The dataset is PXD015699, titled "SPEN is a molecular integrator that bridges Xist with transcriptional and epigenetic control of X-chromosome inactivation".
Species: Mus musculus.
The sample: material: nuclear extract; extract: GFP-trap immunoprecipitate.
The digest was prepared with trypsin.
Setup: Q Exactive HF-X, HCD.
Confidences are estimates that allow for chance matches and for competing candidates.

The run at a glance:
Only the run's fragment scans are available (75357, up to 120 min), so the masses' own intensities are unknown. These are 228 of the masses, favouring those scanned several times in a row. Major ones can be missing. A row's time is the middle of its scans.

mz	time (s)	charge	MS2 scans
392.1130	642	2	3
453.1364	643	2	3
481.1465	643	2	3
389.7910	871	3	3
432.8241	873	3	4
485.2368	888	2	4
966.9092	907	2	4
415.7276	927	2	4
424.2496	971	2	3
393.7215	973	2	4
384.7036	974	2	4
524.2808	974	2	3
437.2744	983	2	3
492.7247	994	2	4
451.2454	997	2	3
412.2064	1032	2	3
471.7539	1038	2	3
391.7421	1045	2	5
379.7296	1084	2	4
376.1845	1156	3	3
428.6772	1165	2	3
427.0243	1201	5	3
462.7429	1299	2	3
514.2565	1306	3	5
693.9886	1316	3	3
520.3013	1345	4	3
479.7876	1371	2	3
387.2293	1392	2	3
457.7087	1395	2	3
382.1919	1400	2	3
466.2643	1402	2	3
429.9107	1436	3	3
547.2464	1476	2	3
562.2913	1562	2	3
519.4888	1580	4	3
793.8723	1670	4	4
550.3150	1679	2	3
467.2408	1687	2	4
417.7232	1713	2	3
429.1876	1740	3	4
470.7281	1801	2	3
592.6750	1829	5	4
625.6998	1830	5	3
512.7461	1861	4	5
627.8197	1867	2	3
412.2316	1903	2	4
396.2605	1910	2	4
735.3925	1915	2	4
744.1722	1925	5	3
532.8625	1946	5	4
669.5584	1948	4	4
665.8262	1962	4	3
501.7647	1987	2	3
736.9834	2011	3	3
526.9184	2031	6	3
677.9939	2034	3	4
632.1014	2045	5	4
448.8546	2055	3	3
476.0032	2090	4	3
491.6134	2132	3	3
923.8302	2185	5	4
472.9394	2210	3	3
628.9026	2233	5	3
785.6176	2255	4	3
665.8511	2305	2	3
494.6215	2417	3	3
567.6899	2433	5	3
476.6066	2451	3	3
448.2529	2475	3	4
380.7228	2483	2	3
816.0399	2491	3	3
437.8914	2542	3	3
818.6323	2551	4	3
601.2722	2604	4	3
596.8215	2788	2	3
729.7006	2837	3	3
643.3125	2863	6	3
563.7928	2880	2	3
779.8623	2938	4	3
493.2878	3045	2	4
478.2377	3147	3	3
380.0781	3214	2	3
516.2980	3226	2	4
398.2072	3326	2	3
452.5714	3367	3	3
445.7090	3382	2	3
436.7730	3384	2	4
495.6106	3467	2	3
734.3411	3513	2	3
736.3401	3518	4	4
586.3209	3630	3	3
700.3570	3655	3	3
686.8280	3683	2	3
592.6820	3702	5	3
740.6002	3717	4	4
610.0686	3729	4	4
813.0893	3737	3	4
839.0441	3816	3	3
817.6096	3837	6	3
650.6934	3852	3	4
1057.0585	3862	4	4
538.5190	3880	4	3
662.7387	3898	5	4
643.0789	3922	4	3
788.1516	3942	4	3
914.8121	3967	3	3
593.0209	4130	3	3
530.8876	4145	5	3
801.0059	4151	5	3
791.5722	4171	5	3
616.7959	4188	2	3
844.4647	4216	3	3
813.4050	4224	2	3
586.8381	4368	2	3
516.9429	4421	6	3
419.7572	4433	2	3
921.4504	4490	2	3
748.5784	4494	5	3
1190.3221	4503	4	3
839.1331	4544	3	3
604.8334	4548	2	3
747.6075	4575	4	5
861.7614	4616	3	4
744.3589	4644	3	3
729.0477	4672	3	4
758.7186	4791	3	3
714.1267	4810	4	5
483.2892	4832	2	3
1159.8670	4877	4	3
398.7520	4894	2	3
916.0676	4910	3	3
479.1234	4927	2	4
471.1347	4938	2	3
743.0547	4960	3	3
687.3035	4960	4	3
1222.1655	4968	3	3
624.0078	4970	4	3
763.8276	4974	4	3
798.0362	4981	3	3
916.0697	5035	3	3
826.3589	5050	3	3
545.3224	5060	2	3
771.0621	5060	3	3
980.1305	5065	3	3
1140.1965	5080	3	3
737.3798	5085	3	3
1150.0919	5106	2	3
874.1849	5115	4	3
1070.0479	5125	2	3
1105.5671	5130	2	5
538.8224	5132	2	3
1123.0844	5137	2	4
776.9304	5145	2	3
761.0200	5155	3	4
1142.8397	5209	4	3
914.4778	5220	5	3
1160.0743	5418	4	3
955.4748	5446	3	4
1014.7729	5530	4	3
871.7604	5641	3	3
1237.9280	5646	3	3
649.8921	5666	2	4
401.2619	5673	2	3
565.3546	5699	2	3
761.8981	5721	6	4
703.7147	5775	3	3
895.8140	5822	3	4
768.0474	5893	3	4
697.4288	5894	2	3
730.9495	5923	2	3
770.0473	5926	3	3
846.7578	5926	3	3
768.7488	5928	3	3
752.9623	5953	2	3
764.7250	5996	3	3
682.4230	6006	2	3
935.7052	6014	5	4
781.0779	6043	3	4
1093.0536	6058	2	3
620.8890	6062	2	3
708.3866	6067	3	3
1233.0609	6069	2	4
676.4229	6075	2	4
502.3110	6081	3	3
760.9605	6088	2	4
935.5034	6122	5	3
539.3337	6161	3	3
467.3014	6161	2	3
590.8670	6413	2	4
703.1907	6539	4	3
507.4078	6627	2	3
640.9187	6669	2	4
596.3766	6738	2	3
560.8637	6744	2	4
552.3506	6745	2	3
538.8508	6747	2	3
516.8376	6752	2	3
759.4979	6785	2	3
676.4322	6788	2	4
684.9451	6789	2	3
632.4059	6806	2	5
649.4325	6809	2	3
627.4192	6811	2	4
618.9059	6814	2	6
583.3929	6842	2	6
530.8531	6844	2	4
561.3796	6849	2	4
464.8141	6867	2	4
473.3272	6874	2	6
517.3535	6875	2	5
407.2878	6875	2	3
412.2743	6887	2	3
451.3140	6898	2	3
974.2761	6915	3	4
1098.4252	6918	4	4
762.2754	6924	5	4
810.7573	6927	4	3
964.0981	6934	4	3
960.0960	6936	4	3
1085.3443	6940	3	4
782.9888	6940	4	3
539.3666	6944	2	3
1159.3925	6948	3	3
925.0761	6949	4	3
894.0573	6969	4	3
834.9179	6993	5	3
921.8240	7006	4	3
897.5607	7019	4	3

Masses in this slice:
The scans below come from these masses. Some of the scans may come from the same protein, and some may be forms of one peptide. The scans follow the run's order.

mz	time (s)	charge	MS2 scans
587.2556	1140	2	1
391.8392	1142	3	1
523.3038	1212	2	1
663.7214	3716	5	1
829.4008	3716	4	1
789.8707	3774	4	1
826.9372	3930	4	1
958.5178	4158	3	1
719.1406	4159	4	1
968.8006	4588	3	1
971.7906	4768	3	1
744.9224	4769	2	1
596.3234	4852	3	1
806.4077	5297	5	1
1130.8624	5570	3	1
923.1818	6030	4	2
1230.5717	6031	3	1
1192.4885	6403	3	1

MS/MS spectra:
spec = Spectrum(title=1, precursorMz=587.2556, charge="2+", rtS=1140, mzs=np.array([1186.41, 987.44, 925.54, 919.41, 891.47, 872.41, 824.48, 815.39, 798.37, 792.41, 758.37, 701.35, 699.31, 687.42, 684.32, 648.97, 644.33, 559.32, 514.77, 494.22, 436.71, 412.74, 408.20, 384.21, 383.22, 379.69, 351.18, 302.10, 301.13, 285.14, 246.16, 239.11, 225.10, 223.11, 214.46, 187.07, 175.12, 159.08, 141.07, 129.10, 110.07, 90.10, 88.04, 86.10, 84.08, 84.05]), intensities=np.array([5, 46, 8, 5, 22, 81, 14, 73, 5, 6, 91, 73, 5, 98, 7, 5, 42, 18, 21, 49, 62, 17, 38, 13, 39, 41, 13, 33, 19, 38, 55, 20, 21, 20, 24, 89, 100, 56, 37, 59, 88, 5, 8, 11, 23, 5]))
Top candidate: ADDGGGGGGFHAR
Posterior probability: 99%
From: POU domain, class 3, transcription factor 1 (Pou3f1, P21952)
Peak identities: imm. D 88.04, imm. H 110.07, a2 159.08, y1 175.12, b2 187.07, y2 246.16, internal FH 285.14, b3 302.10, y7^2+ 351.18, y8^2+ 379.69, y3 383.22, y9^2+ 408.20, y10^2+ 436.71, y11^2+ 494.22, y6 644.33, y7-NH3 684.32, y7 701.35, y8 758.37, y9 815.39, y10 872.41, y11 987.44

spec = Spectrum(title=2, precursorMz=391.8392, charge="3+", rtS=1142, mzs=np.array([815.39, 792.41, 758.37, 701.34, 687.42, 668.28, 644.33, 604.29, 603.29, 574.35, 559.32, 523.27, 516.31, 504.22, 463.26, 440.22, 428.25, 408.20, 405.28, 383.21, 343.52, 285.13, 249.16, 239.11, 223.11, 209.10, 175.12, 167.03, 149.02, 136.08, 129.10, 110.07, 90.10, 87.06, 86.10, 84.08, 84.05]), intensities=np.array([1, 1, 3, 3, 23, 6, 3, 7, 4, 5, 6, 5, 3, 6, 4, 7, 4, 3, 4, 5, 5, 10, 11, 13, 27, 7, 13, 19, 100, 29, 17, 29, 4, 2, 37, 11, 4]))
The same neutral mass as scan 1, at another charge and at about the same time. Recurring here: scan 1's y1, y3, y6, y7, y8, y9 and y9^2+.
Top candidate: ADDGGGGGGFHAR
Posterior probability: 90%
From: POU domain, class 3, transcription factor 1 (Pou3f1, P21952)
Peak identities: imm. H 110.07, y1 175.12, y3 383.21, y9^2+ 408.20, y6 644.33, y7 701.34, y8 758.37, y9 815.39

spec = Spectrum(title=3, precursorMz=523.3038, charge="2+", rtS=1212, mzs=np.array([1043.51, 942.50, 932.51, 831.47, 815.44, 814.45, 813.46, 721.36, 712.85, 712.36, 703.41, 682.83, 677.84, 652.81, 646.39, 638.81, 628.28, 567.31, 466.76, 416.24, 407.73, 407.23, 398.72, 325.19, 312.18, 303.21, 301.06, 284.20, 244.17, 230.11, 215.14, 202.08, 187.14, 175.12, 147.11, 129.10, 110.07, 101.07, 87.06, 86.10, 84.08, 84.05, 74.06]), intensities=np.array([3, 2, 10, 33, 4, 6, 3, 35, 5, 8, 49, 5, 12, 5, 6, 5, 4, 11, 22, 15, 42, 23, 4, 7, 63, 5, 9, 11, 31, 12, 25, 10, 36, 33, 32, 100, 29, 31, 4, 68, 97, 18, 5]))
Top candidate: LTQGETLRK
Posterior probability: 99%
From: Delta(24)-sterol reductase (Dhcr24, Q8VCH6)
Peak identities: imm. T 74.06, imm. E-H2O 84.05, imm. K-NH3 84.08, imm. L/I 86.10, imm. Q 101.07, y1-H2O 129.10, y1 147.11, a2 187.14, b2 215.14, internal TQ 230.11, y2 303.21, b3-H2O 325.19, y7-H2O^2+ 407.23, y7-NH3^2+ 407.73, y7^2+ 416.24, y8^2+ 466.76, y5 646.39, y6 703.41, y7-H2O 813.46, y7-NH3 814.45, y7 831.47, y8 932.51

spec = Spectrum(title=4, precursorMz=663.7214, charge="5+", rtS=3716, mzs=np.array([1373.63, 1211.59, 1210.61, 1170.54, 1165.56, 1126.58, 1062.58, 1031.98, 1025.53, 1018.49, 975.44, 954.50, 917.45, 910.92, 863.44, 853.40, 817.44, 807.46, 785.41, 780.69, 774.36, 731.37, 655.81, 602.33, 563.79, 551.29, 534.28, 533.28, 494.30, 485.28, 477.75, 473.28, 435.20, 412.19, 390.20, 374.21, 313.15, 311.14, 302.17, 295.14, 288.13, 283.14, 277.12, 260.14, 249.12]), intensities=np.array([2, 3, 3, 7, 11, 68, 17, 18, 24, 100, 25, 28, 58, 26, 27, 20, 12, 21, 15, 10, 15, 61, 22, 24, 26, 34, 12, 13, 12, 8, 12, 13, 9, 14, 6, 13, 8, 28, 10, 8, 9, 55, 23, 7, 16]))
Top candidate: QHSVVPSQIFELEDGTSSYKDFAMSKNNR
Posterior probability: 90%
From: Heterogeneous nuclear ribonucleoprotein L-like (Hnrnpll, Q921F4)
Peak identities: internal PSQ-H2O 295.14, internal PSQ 313.15, internal IFE 390.20, b4-NH3 435.20, b5-H2O 533.28, b5 551.29, y6-H2O 731.37, y13^2+ 774.36, y15^2+ 853.40, b8 863.44, y16^2+ 910.92, y17^2+ 975.44, y18^2+ 1031.98, b21-H2O^2+ 1165.56, y10 1210.61, y24-H2O^2+ 1373.63
Likely interfering peptide: TVTAM(+15.99)DVVYALK (2+), giving b3 302.17, y4 494.30, y7 807.46, y8 954.50, y9 1025.53, y10 1126.58

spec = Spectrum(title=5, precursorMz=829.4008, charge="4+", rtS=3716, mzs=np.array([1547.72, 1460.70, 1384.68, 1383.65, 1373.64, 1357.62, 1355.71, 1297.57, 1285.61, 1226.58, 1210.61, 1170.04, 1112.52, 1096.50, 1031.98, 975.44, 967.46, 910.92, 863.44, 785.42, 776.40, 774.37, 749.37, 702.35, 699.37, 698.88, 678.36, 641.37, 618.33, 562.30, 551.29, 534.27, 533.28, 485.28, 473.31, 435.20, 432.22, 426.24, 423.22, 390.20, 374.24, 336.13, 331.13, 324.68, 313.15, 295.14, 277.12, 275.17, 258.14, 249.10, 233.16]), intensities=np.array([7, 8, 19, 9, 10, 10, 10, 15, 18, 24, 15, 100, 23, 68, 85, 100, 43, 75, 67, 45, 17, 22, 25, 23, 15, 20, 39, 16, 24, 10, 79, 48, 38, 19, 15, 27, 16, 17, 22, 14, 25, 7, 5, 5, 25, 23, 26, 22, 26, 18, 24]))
The same neutral mass as scan 4, in a different charge state and at about the same time. Recurring here: that scan's b5, b8, y10, y13^2+, y16^2+, y17^2+ and y18^2+.
Top candidate: QHSVVPSQIFELEDGTSSYKDFAMSKNNR
Posterior probability: 99%
From: Heterogeneous nuclear ribonucleoprotein L-like (Hnrnpll, Q921F4)
Peak identities: b2-NH3 249.10, internal FE 277.12, internal PSQ-H2O 295.14, internal PSQ 313.15, b6^2+ 324.68, b3-NH3 336.13, internal IFE 390.20, b8-H2O^2+ 423.22, internal PSQI 426.24, b8^2+ 432.22, b4-NH3 435.20, b5-H2O 533.28, b5-NH3 534.27, b5 551.29, b10^2+ 562.30, y5 618.33, internal PSQIFE 702.35, y6 749.37, y13^2+ 774.37, b8 863.44, y16^2+ 910.92, y17^2+ 975.44, y18^2+ 1031.98, y19^2+ 1096.50, y20^2+ 1170.04, y10 1210.61, y21^2+ 1226.58, b25-H2O^2+ 1383.65, y12 1460.70, y13 1547.72

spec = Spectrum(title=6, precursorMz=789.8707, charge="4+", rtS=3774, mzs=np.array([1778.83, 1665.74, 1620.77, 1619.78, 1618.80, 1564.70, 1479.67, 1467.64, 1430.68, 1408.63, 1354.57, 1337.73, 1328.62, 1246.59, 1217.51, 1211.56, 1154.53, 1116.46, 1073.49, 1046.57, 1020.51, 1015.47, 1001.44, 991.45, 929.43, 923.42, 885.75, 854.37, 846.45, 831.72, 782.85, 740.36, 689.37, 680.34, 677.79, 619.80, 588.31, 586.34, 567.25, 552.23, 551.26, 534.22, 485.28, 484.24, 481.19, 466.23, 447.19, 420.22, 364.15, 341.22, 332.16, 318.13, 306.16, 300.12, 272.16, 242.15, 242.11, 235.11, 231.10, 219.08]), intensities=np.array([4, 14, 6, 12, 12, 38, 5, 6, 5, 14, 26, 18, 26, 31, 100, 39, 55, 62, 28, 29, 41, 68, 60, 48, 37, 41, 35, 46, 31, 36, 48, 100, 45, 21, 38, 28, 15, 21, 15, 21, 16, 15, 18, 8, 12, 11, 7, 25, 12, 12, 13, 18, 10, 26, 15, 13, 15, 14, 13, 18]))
Top candidate: LASTEYAIYDHNITPLHTDFSGSSTERM
Posterior probability: 99%
From: Integrator complex subunit 14 (Ints14, Q8R3P6)
Peak identities: internal TE 231.10, internal YA 235.11, b3 272.16, internal STE-H2O 300.12, y2 306.16, internal STE 318.13, internal EYA 364.15, internal STEY 481.19, b5-H2O 484.24, y12^2+ 677.79, y14^2+ 782.85, y8 854.37, y23^3+ 885.75, y26^3+ 991.45, y9 1001.44, y18^2+ 1015.47, y10 1116.46, y20^2+ 1154.53, y11 1217.51, y22^2+ 1246.59, y12 1354.57, y13 1467.64, y14 1564.70, y15 1665.74, y16 1778.83

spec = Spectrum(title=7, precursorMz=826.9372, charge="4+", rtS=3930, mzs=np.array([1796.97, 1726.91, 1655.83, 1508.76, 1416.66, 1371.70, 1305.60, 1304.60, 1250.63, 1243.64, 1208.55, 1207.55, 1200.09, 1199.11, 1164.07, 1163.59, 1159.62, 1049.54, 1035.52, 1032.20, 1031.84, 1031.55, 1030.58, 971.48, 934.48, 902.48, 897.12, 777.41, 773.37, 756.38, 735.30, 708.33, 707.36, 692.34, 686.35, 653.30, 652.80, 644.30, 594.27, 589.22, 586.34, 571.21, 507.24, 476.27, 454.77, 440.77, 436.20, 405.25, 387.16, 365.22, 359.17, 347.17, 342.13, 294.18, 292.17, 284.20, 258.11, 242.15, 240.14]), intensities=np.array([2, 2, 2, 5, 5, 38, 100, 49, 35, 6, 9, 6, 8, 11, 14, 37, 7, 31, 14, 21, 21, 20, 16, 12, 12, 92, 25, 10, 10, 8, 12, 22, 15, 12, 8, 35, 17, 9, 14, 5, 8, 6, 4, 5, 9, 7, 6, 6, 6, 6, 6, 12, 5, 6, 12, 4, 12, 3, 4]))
Top candidate: VLYKLPGHAGSINEVAFHPDEPIILSASSDK
Posterior probability: 90%
From: U5 small nuclear ribonucleoprotein 40 kDa protein (Snrnp40, Q6PE01)
Peak identities: internal PDE 342.13, internal LYK 405.25, y4 436.20, b8^2+ 454.77, y5 507.24, y6 594.27, y13^2+ 686.35, y7 707.36, y27^3+ 934.48, y10 1030.58, y11 1159.62, y22^2+ 1163.59, y23^2+ 1199.11, y13 1371.70, y14 1508.76, y15 1655.83, b17 1796.97
Likely interfering peptide: EGAFSNFPISEETVK (2+), giving b3 258.11, y4 476.27, y6 692.34, y8 902.48, y9 1049.54, y11 1250.63

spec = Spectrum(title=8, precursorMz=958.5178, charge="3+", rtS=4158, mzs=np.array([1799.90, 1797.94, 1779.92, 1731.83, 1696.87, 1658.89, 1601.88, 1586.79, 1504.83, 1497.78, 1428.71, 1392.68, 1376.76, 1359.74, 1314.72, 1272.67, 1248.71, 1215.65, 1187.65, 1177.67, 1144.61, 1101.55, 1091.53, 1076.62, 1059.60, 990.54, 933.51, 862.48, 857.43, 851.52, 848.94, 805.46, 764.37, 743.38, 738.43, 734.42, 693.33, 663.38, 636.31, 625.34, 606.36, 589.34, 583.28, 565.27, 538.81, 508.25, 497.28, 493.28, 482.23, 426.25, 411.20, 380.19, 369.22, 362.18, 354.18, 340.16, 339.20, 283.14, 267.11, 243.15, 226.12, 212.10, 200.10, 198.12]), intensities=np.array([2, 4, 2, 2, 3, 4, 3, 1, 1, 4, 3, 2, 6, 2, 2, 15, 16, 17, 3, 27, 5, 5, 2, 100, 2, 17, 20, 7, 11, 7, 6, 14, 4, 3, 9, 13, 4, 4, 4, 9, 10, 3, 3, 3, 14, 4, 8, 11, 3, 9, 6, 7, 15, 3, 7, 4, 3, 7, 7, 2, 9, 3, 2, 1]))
Top candidate: HELLLGAAGAGPGAGPQQATPGALLQAGPPR
Posterior probability: 99%
From: U5 small nuclear ribonucleoprotein 40 kDa protein (Snrnp40, Q6PE01)
Peak identities: internal PQ-CO 198.12, internal QA 200.10, internal GPG 212.10, internal PQ 226.12, b2 267.11, internal GPQ 283.14, internal PGAL 339.20, internal PQQ 354.18, b3-H2O 362.18, y3 369.22, b3 380.19, internal GPQQ 411.20, y4 426.25, b4 493.28, y5 497.28, internal PGAGPQ 508.25, y11^2+ 538.81, y12^2+ 589.34, b5 606.36, y6 625.34, b6 663.38, b7 734.42, y7 738.43, b8 805.46, b19^2+ 848.94, y8 851.52, b9 862.48, b10 933.51, b11 990.54, y11-NH3 1059.60, y11 1076.62, b13 1144.61, y12 1177.67, a14 1187.65, b14 1215.65, y13 1248.71, b15 1272.67, y14-NH3 1359.74, y14 1376.76, b17 1497.78, y15 1504.83, y16 1601.88, y17 1658.89, b19 1696.87, b20-H2O 1779.92, b20 1797.94

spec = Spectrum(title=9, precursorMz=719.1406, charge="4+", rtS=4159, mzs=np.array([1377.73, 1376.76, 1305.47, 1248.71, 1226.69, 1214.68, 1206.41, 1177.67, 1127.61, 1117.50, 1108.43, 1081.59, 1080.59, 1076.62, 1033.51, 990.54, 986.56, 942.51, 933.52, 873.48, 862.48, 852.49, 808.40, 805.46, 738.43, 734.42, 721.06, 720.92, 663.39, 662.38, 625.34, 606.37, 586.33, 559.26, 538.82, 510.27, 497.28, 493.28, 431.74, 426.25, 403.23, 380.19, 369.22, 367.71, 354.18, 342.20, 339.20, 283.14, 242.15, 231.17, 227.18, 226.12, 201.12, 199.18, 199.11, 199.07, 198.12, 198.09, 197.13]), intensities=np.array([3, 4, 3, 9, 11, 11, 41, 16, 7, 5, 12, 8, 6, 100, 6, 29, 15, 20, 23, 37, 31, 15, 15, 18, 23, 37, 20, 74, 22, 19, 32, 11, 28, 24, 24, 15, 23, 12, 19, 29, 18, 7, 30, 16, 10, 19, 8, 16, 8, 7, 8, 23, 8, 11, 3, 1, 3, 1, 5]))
The same neutral mass as scan 8, in a different charge state and at about the same time. The peaks in common include scan 8's y5, y6, y7, y11, y11^2+, y12, y13 and y14.
Top candidate: HELLLGAAGAGPGAGPQQATPGALLQAGPPR
Posterior probability: 99%
From: U5 small nuclear ribonucleoprotein 40 kDa protein (Snrnp40, Q6PE01)
Peak identities: internal PQ-CO 198.12, internal TP 199.11, internal LL-CO 199.18, internal PQ 226.12, internal LL 227.18, internal LQ 242.15, internal GPQ 283.14, internal PGAL 339.20, internal PQQ 354.18, b7^2+ 367.71, y3 369.22, b3 380.19, b8^2+ 403.23, y4 426.25, b9^2+ 431.74, b4 493.28, y5 497.28, y11^2+ 538.82, y6 625.34, b6 663.39, b7 734.42, y7 738.43, b8 805.46, b9 862.48, b10 933.52, y20^2+ 942.51, b11 990.54, y11 1076.62, y12 1177.67, y13 1248.71, y14 1376.76

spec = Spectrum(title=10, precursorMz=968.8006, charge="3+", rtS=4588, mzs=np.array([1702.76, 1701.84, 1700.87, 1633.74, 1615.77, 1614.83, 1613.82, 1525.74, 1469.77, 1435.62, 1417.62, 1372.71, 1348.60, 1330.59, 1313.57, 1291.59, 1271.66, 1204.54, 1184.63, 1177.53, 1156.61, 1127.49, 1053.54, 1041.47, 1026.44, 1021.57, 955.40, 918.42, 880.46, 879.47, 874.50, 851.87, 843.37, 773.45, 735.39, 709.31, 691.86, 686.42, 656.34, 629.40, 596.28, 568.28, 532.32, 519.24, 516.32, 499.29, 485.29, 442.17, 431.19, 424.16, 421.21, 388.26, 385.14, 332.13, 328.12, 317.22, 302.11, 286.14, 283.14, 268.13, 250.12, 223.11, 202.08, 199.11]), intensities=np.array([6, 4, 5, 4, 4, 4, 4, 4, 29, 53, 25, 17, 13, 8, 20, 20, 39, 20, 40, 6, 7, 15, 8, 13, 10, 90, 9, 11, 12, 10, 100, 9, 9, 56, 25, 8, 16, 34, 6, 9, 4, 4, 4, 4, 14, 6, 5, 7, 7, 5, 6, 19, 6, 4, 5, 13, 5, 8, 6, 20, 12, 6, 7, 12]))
Top candidate: SGGGSGGPLSHFYSGSPTSYFTSGLQAGLK
Posterior probability: 99%
From: Ribonucleoprotein PTB-binding 1 (Raver1, Q9CW46)
Peak identities: internal PT 199.11, b3 202.08, internal SPT-H2O 268.13, internal SPT 286.14, y3 317.22, b5-H2O 328.12, b6-H2O 385.14, y4 388.26, b7-H2O 442.17, y5-NH3 499.29, y5 516.32, y6 629.40, y7 686.42, b16-H2O^2+ 709.31, y14^2+ 735.39, y8 773.45, b19-H2O^2+ 851.87, y9 874.50, y10 1021.57, b12 1041.47, y11 1184.63, b13 1204.54, y12 1271.66, b15-H2O 1330.59, b15 1348.60, y13 1372.71, b16-H2O 1417.62, b16 1435.62, y14 1469.77, y16 1613.82, y16 13C 1614.83, b18 1633.74, b19-H2O 1702.76

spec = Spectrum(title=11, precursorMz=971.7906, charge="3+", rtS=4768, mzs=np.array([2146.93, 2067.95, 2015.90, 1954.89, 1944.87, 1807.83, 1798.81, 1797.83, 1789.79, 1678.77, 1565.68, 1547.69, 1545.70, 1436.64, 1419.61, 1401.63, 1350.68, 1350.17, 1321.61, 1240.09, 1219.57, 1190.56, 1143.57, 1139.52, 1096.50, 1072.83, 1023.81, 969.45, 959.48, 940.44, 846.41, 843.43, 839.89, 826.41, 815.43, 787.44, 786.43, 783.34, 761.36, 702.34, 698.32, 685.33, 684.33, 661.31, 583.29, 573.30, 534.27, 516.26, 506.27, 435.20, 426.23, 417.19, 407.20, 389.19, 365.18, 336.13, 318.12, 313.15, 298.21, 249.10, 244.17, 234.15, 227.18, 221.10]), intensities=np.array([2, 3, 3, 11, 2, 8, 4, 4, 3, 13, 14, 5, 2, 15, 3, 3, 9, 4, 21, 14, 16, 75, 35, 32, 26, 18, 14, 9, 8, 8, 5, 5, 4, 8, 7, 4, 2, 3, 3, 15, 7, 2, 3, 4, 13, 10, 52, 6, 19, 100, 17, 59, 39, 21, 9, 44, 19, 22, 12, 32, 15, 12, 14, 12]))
Top candidate: (-17.03)-QHSVVPSQIFELEDGTSSYKDFAMSK
Posterior probability: 99%
From: Heterogeneous nuclear ribonucleoprotein L-like (Hnrnpll, Q921F4)
Peak identities: a2 221.10, y2 234.15, b2 249.10, internal PSQ 313.15, b3-H2O 318.12, b3 336.13, y3 365.18, a4 407.20, b4-H2O 417.19, internal PSQI 426.23, b4 435.20, a5 506.27, b5-H2O 516.26, b5 534.27, internal PSQIF 573.30, y5 583.29, y12^2+ 661.31, y6 698.32, internal PSQIFE 702.34, y14^2+ 783.34, y7 826.41, y15^2+ 839.89, b8 846.41, y21^2+ 1190.56, y22^2+ 1240.09, y12 1321.61, y13-NH3 1419.61, y13 1436.64, y14 1565.68, y15 1678.77, y16-H2O 1789.79, y17 1954.89, y18 2067.95

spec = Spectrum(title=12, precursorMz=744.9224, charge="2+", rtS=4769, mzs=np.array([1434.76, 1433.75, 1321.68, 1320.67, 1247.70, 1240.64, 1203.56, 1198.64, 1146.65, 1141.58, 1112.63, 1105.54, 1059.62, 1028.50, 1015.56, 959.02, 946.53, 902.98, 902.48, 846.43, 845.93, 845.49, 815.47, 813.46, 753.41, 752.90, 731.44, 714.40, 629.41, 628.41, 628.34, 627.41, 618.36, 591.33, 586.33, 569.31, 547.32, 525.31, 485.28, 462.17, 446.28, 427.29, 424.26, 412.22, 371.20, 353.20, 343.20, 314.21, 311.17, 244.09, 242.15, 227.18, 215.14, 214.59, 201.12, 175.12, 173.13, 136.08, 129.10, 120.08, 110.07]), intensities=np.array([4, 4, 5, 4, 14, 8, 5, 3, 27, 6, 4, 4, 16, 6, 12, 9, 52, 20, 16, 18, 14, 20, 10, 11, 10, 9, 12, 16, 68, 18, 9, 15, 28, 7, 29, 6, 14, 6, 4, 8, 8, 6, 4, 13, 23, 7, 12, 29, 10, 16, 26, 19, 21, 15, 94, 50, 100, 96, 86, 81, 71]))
Top candidate: GALTSITNLATSLAR
Posterior probability: 99%
From: Intermembrane lipid transfer protein VPS13B (Vps13b, Q80TY5)
Peak identities: y1 175.12, b3 242.15, b4 343.20, b5-H2O 412.22, y4 446.28, b6-H2O 525.31, y5 547.32, y6 618.36, y7 731.44, y8 845.49, y9 946.53, y10 1059.62, y11 1146.65, y12 1247.70

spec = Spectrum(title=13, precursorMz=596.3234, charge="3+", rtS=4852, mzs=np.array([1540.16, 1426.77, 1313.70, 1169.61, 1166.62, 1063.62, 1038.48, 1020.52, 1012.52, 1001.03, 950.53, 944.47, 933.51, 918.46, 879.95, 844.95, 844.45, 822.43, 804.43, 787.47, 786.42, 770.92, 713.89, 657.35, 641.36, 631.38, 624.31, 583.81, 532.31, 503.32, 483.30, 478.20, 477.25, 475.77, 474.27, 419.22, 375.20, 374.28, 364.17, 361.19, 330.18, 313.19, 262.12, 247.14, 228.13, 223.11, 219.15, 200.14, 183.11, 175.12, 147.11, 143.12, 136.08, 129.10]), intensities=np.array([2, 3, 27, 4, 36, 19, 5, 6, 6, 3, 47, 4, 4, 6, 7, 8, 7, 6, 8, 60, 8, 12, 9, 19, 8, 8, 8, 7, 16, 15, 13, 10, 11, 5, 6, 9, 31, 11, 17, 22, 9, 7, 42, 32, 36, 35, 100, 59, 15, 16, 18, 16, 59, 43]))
Top candidate: VFNLFCLYGNIEKVK
Posterior probability: 99%
From: Heterogeneous nuclear ribonucleoprotein L-like (Hnrnpll, Q921F4)
Peak identities: y1-H2O 129.10, imm. Y 136.08, y1 147.11, internal NL-CO 200.14, a2 219.15, internal NL 228.13, b2 247.14, internal FN 262.12, b3 361.19, internal LFC 364.17, y3 374.28, internal FNL 375.20, b4 474.27, y8^2+ 475.77, internal LFCL 477.25, y4 503.32, y9^2+ 532.31, y10^2+ 583.81, y11^2+ 657.35, y12^2+ 713.89, y13^2+ 770.92, y7 787.47, y14^2+ 844.45, y14^2+ 13C 844.95, y8-NH3 933.51, y8 950.53, y9 1063.62, y10 1166.62, y11 1313.70, y12 1426.77

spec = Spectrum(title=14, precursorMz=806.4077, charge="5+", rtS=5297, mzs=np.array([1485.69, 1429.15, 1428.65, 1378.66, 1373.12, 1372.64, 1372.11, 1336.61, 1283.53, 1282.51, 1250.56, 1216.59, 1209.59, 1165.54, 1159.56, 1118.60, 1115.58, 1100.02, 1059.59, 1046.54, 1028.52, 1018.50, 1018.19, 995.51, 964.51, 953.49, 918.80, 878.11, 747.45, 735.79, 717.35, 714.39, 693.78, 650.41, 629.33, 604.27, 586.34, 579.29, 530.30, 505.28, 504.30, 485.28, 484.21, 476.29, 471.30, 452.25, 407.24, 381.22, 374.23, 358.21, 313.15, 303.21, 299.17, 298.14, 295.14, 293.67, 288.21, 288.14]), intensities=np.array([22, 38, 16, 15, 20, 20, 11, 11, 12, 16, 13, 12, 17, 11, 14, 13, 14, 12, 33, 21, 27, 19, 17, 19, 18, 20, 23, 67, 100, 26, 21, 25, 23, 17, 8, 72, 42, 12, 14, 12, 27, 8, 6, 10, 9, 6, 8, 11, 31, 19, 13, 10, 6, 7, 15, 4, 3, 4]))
Top candidate: unknown

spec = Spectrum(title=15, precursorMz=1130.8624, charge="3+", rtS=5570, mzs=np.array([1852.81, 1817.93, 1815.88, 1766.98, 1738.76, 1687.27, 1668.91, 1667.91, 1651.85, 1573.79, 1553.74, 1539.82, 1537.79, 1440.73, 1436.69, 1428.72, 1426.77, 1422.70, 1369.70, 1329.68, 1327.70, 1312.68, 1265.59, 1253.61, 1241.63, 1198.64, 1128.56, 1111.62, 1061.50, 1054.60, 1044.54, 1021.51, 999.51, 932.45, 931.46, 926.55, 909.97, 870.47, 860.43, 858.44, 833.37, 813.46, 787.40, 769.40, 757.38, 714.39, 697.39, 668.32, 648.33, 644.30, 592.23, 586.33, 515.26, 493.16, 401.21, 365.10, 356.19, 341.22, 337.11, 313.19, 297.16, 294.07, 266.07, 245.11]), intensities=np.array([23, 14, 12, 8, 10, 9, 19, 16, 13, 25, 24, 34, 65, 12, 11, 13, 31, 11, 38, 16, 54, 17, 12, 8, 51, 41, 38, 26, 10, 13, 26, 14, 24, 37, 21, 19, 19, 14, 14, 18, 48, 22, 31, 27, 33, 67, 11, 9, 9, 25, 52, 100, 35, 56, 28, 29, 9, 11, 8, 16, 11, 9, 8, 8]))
Top candidate: no confident match
A peptide near this m/z would explain some peaks: TTQLIEMLHADMSVPFPEGFVIANDVDNKR (3+), giving y8 931.46, y9 1044.54, b11 1253.61, y14 1573.79, y16 1817.93

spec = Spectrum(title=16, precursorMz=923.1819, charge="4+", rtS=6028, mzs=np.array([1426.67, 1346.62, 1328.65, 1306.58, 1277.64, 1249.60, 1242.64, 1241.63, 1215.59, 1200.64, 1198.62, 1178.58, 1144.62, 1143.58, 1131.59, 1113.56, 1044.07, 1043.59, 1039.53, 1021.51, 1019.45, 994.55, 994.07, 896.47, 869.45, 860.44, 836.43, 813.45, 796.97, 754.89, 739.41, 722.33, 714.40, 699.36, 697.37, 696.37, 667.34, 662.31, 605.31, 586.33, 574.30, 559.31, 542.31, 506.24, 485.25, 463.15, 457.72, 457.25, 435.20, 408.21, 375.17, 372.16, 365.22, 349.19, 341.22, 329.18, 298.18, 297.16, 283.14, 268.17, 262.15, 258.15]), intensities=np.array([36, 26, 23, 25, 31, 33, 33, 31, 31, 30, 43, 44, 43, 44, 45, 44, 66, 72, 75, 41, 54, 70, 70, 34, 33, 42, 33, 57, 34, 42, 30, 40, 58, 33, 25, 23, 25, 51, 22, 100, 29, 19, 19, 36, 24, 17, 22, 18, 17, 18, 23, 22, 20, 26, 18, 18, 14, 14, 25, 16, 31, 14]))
Top candidate: VSGGLDAVLGPSDEELLASLDESEESAANNDVAMER
Posterior probability: 60%
From: RecQ-mediated genome instability protein 1 (Rmi1, Q9D4G9), if the peptide is right
Peak identities: b4-H2O 283.14, y3 435.20, y4 506.24, y5 605.31, b8 699.36, y9 1019.45, y12 1306.58, b15 1426.67

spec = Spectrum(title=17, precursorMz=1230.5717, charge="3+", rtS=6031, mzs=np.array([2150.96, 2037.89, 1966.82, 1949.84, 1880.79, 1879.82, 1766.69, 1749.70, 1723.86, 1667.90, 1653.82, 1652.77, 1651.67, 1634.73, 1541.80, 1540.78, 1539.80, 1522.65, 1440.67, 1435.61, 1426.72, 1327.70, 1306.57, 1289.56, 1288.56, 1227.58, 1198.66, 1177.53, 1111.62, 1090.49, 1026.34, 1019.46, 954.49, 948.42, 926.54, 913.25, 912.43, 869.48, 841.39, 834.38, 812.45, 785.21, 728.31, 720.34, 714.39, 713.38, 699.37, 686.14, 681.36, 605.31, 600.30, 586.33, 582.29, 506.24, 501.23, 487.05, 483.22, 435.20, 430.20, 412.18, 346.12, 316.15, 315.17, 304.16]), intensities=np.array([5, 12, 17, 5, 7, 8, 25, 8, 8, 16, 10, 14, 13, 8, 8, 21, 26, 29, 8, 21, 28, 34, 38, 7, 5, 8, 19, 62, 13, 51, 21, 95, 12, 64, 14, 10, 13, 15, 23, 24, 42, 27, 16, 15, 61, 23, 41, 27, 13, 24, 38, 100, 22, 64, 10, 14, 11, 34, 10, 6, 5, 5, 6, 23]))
Top candidate: VSGGLDAVLGPSDEELLASLDESEESAANNDVAMER
Posterior probability: 99%
From: RecQ-mediated genome instability protein 1 (Rmi1, Q9D4G9)
Peak identities: y2 304.16, internal SGGL 315.17, internal SLD 316.15, internal ESE 346.12, y3 435.20, y9-H2O^2+ 501.23, y4 506.24, b7-H2O 582.29, b7 600.30, y5 605.31, b8-H2O 681.36, b8 699.37, y6 720.34, b9 812.45, y7 834.38, b10 869.48, y8 948.42, y9 1019.46, y10 1090.49, y11 1177.53, y12-H2O 1288.56, y12-NH3 1289.56, y12 1306.57, y13 1435.61, y14 1522.65, y15 1651.67, b18 1723.86, y16-NH3 1749.70, y17 1879.82, y18 1966.82, y19 2037.89, y20 2150.96

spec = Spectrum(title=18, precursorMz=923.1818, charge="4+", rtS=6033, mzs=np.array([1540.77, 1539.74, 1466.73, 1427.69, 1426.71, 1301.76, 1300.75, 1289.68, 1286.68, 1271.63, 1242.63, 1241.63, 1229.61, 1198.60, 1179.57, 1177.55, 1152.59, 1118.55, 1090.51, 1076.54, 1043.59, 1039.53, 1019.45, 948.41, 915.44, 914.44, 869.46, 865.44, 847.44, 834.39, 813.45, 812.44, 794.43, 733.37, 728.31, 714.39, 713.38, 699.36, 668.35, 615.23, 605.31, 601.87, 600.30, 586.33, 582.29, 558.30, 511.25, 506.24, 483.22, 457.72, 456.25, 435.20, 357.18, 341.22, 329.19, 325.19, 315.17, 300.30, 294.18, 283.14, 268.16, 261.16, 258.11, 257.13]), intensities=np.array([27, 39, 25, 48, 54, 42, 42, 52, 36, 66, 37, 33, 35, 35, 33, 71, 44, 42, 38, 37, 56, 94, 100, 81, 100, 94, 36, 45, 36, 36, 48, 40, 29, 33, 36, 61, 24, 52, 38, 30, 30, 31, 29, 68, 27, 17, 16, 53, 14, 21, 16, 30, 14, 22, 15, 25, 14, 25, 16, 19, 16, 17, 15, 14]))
Same neutral mass as scan 17, at another charge and at about the same time. Recurring here: that scan's y3, y4, y5, y7, y8, y9, y10 and y11.
Top candidate: VSGGLDAVLGPSDEELLASLDESEESAANNDVAMER
Posterior probability: 90%
From: RecQ-mediated genome instability protein 1 (Rmi1, Q9D4G9)
Peak identities: internal AAN 257.13, internal LGP 268.16, b4-H2O 283.14, internal AVLG 341.22, y3 435.20, y4 506.24, b6-H2O 511.25, b7-H2O 582.29, b7 600.30, y5 605.31, b8 699.36, b9-H2O 794.43, b9 812.44, y7 834.39, b10 869.46, y8 948.41, y9 1019.45, y10 1090.51, y11 1177.55, b16 1539.74

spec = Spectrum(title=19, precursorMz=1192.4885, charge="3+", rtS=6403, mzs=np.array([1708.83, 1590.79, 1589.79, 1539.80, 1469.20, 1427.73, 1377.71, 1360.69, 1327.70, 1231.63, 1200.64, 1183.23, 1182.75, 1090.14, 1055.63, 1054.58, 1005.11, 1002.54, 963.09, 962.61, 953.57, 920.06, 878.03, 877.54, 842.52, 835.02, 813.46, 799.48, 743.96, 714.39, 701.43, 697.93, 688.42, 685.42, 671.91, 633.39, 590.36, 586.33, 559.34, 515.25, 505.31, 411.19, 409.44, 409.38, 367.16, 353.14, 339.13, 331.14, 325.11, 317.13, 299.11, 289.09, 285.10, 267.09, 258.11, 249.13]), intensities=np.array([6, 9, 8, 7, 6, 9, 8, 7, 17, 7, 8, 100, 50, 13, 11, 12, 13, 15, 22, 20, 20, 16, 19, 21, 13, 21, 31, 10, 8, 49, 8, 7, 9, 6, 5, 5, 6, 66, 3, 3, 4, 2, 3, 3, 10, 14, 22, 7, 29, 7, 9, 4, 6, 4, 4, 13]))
Top candidate: no confident match

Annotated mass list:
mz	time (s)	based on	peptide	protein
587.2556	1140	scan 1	ADDGGGGGGFHAR	Pou3f1
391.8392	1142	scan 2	ADDGGGGGGFHAR	Pou3f1
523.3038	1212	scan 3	LTQGETLRK	Dhcr24
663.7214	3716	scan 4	QHSVVPSQIFELEDGTSSYKDFAMSKNNR	Hnrnpll
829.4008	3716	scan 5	QHSVVPSQIFELEDGTSSYKDFAMSKNNR	Hnrnpll
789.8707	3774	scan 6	LASTEYAIYDHNITPLHTDFSGSSTERM	Ints14
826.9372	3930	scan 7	VLYKLPGHAGSINEVAFHPDEPIILSASSDK	Snrnp40
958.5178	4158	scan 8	HELLLGAAGAGPGAGPQQATPGALLQAGPPR	Snrnp40
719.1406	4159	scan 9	HELLLGAAGAGPGAGPQQATPGALLQAGPPR	Snrnp40
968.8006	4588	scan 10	SGGGSGGPLSHFYSGSPTSYFTSGLQAGLK	Raver1
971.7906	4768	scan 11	(-17.03)-QHSVVPSQIFELEDGTSSYKDFAMSK	Hnrnpll
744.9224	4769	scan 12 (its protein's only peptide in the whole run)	GALTSITNLATSLAR	Vps13b (rests on one peptide)
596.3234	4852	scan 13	VFNLFCLYGNIEKVK	Hnrnpll
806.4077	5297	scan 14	unassigned	-
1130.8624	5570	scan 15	unassigned	-
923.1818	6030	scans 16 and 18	VSGGLDAVLGPSDEELLASLDESEESAANNDVAMER	Rmi1
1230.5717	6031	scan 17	VSGGLDAVLGPSDEELLASLDESEESAANNDVAMER	Rmi1
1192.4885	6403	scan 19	unassigned	-

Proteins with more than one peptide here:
- Scans 4, 5, 11 and 13: 3 peptides of Heterogeneous nuclear ribonucleoprotein L-like (Hnrnpll, Q921F4). These scans cover residues 401-415 and 458-486 of its 591 residues.
- Scans 7, 8 and 9: 2 peptides of U5 small nuclear ribonucleoprotein 40 kDa protein (Snrnp40, Q6PE01). These scans cover residues 22-52 and 320-350 of its 358 residues.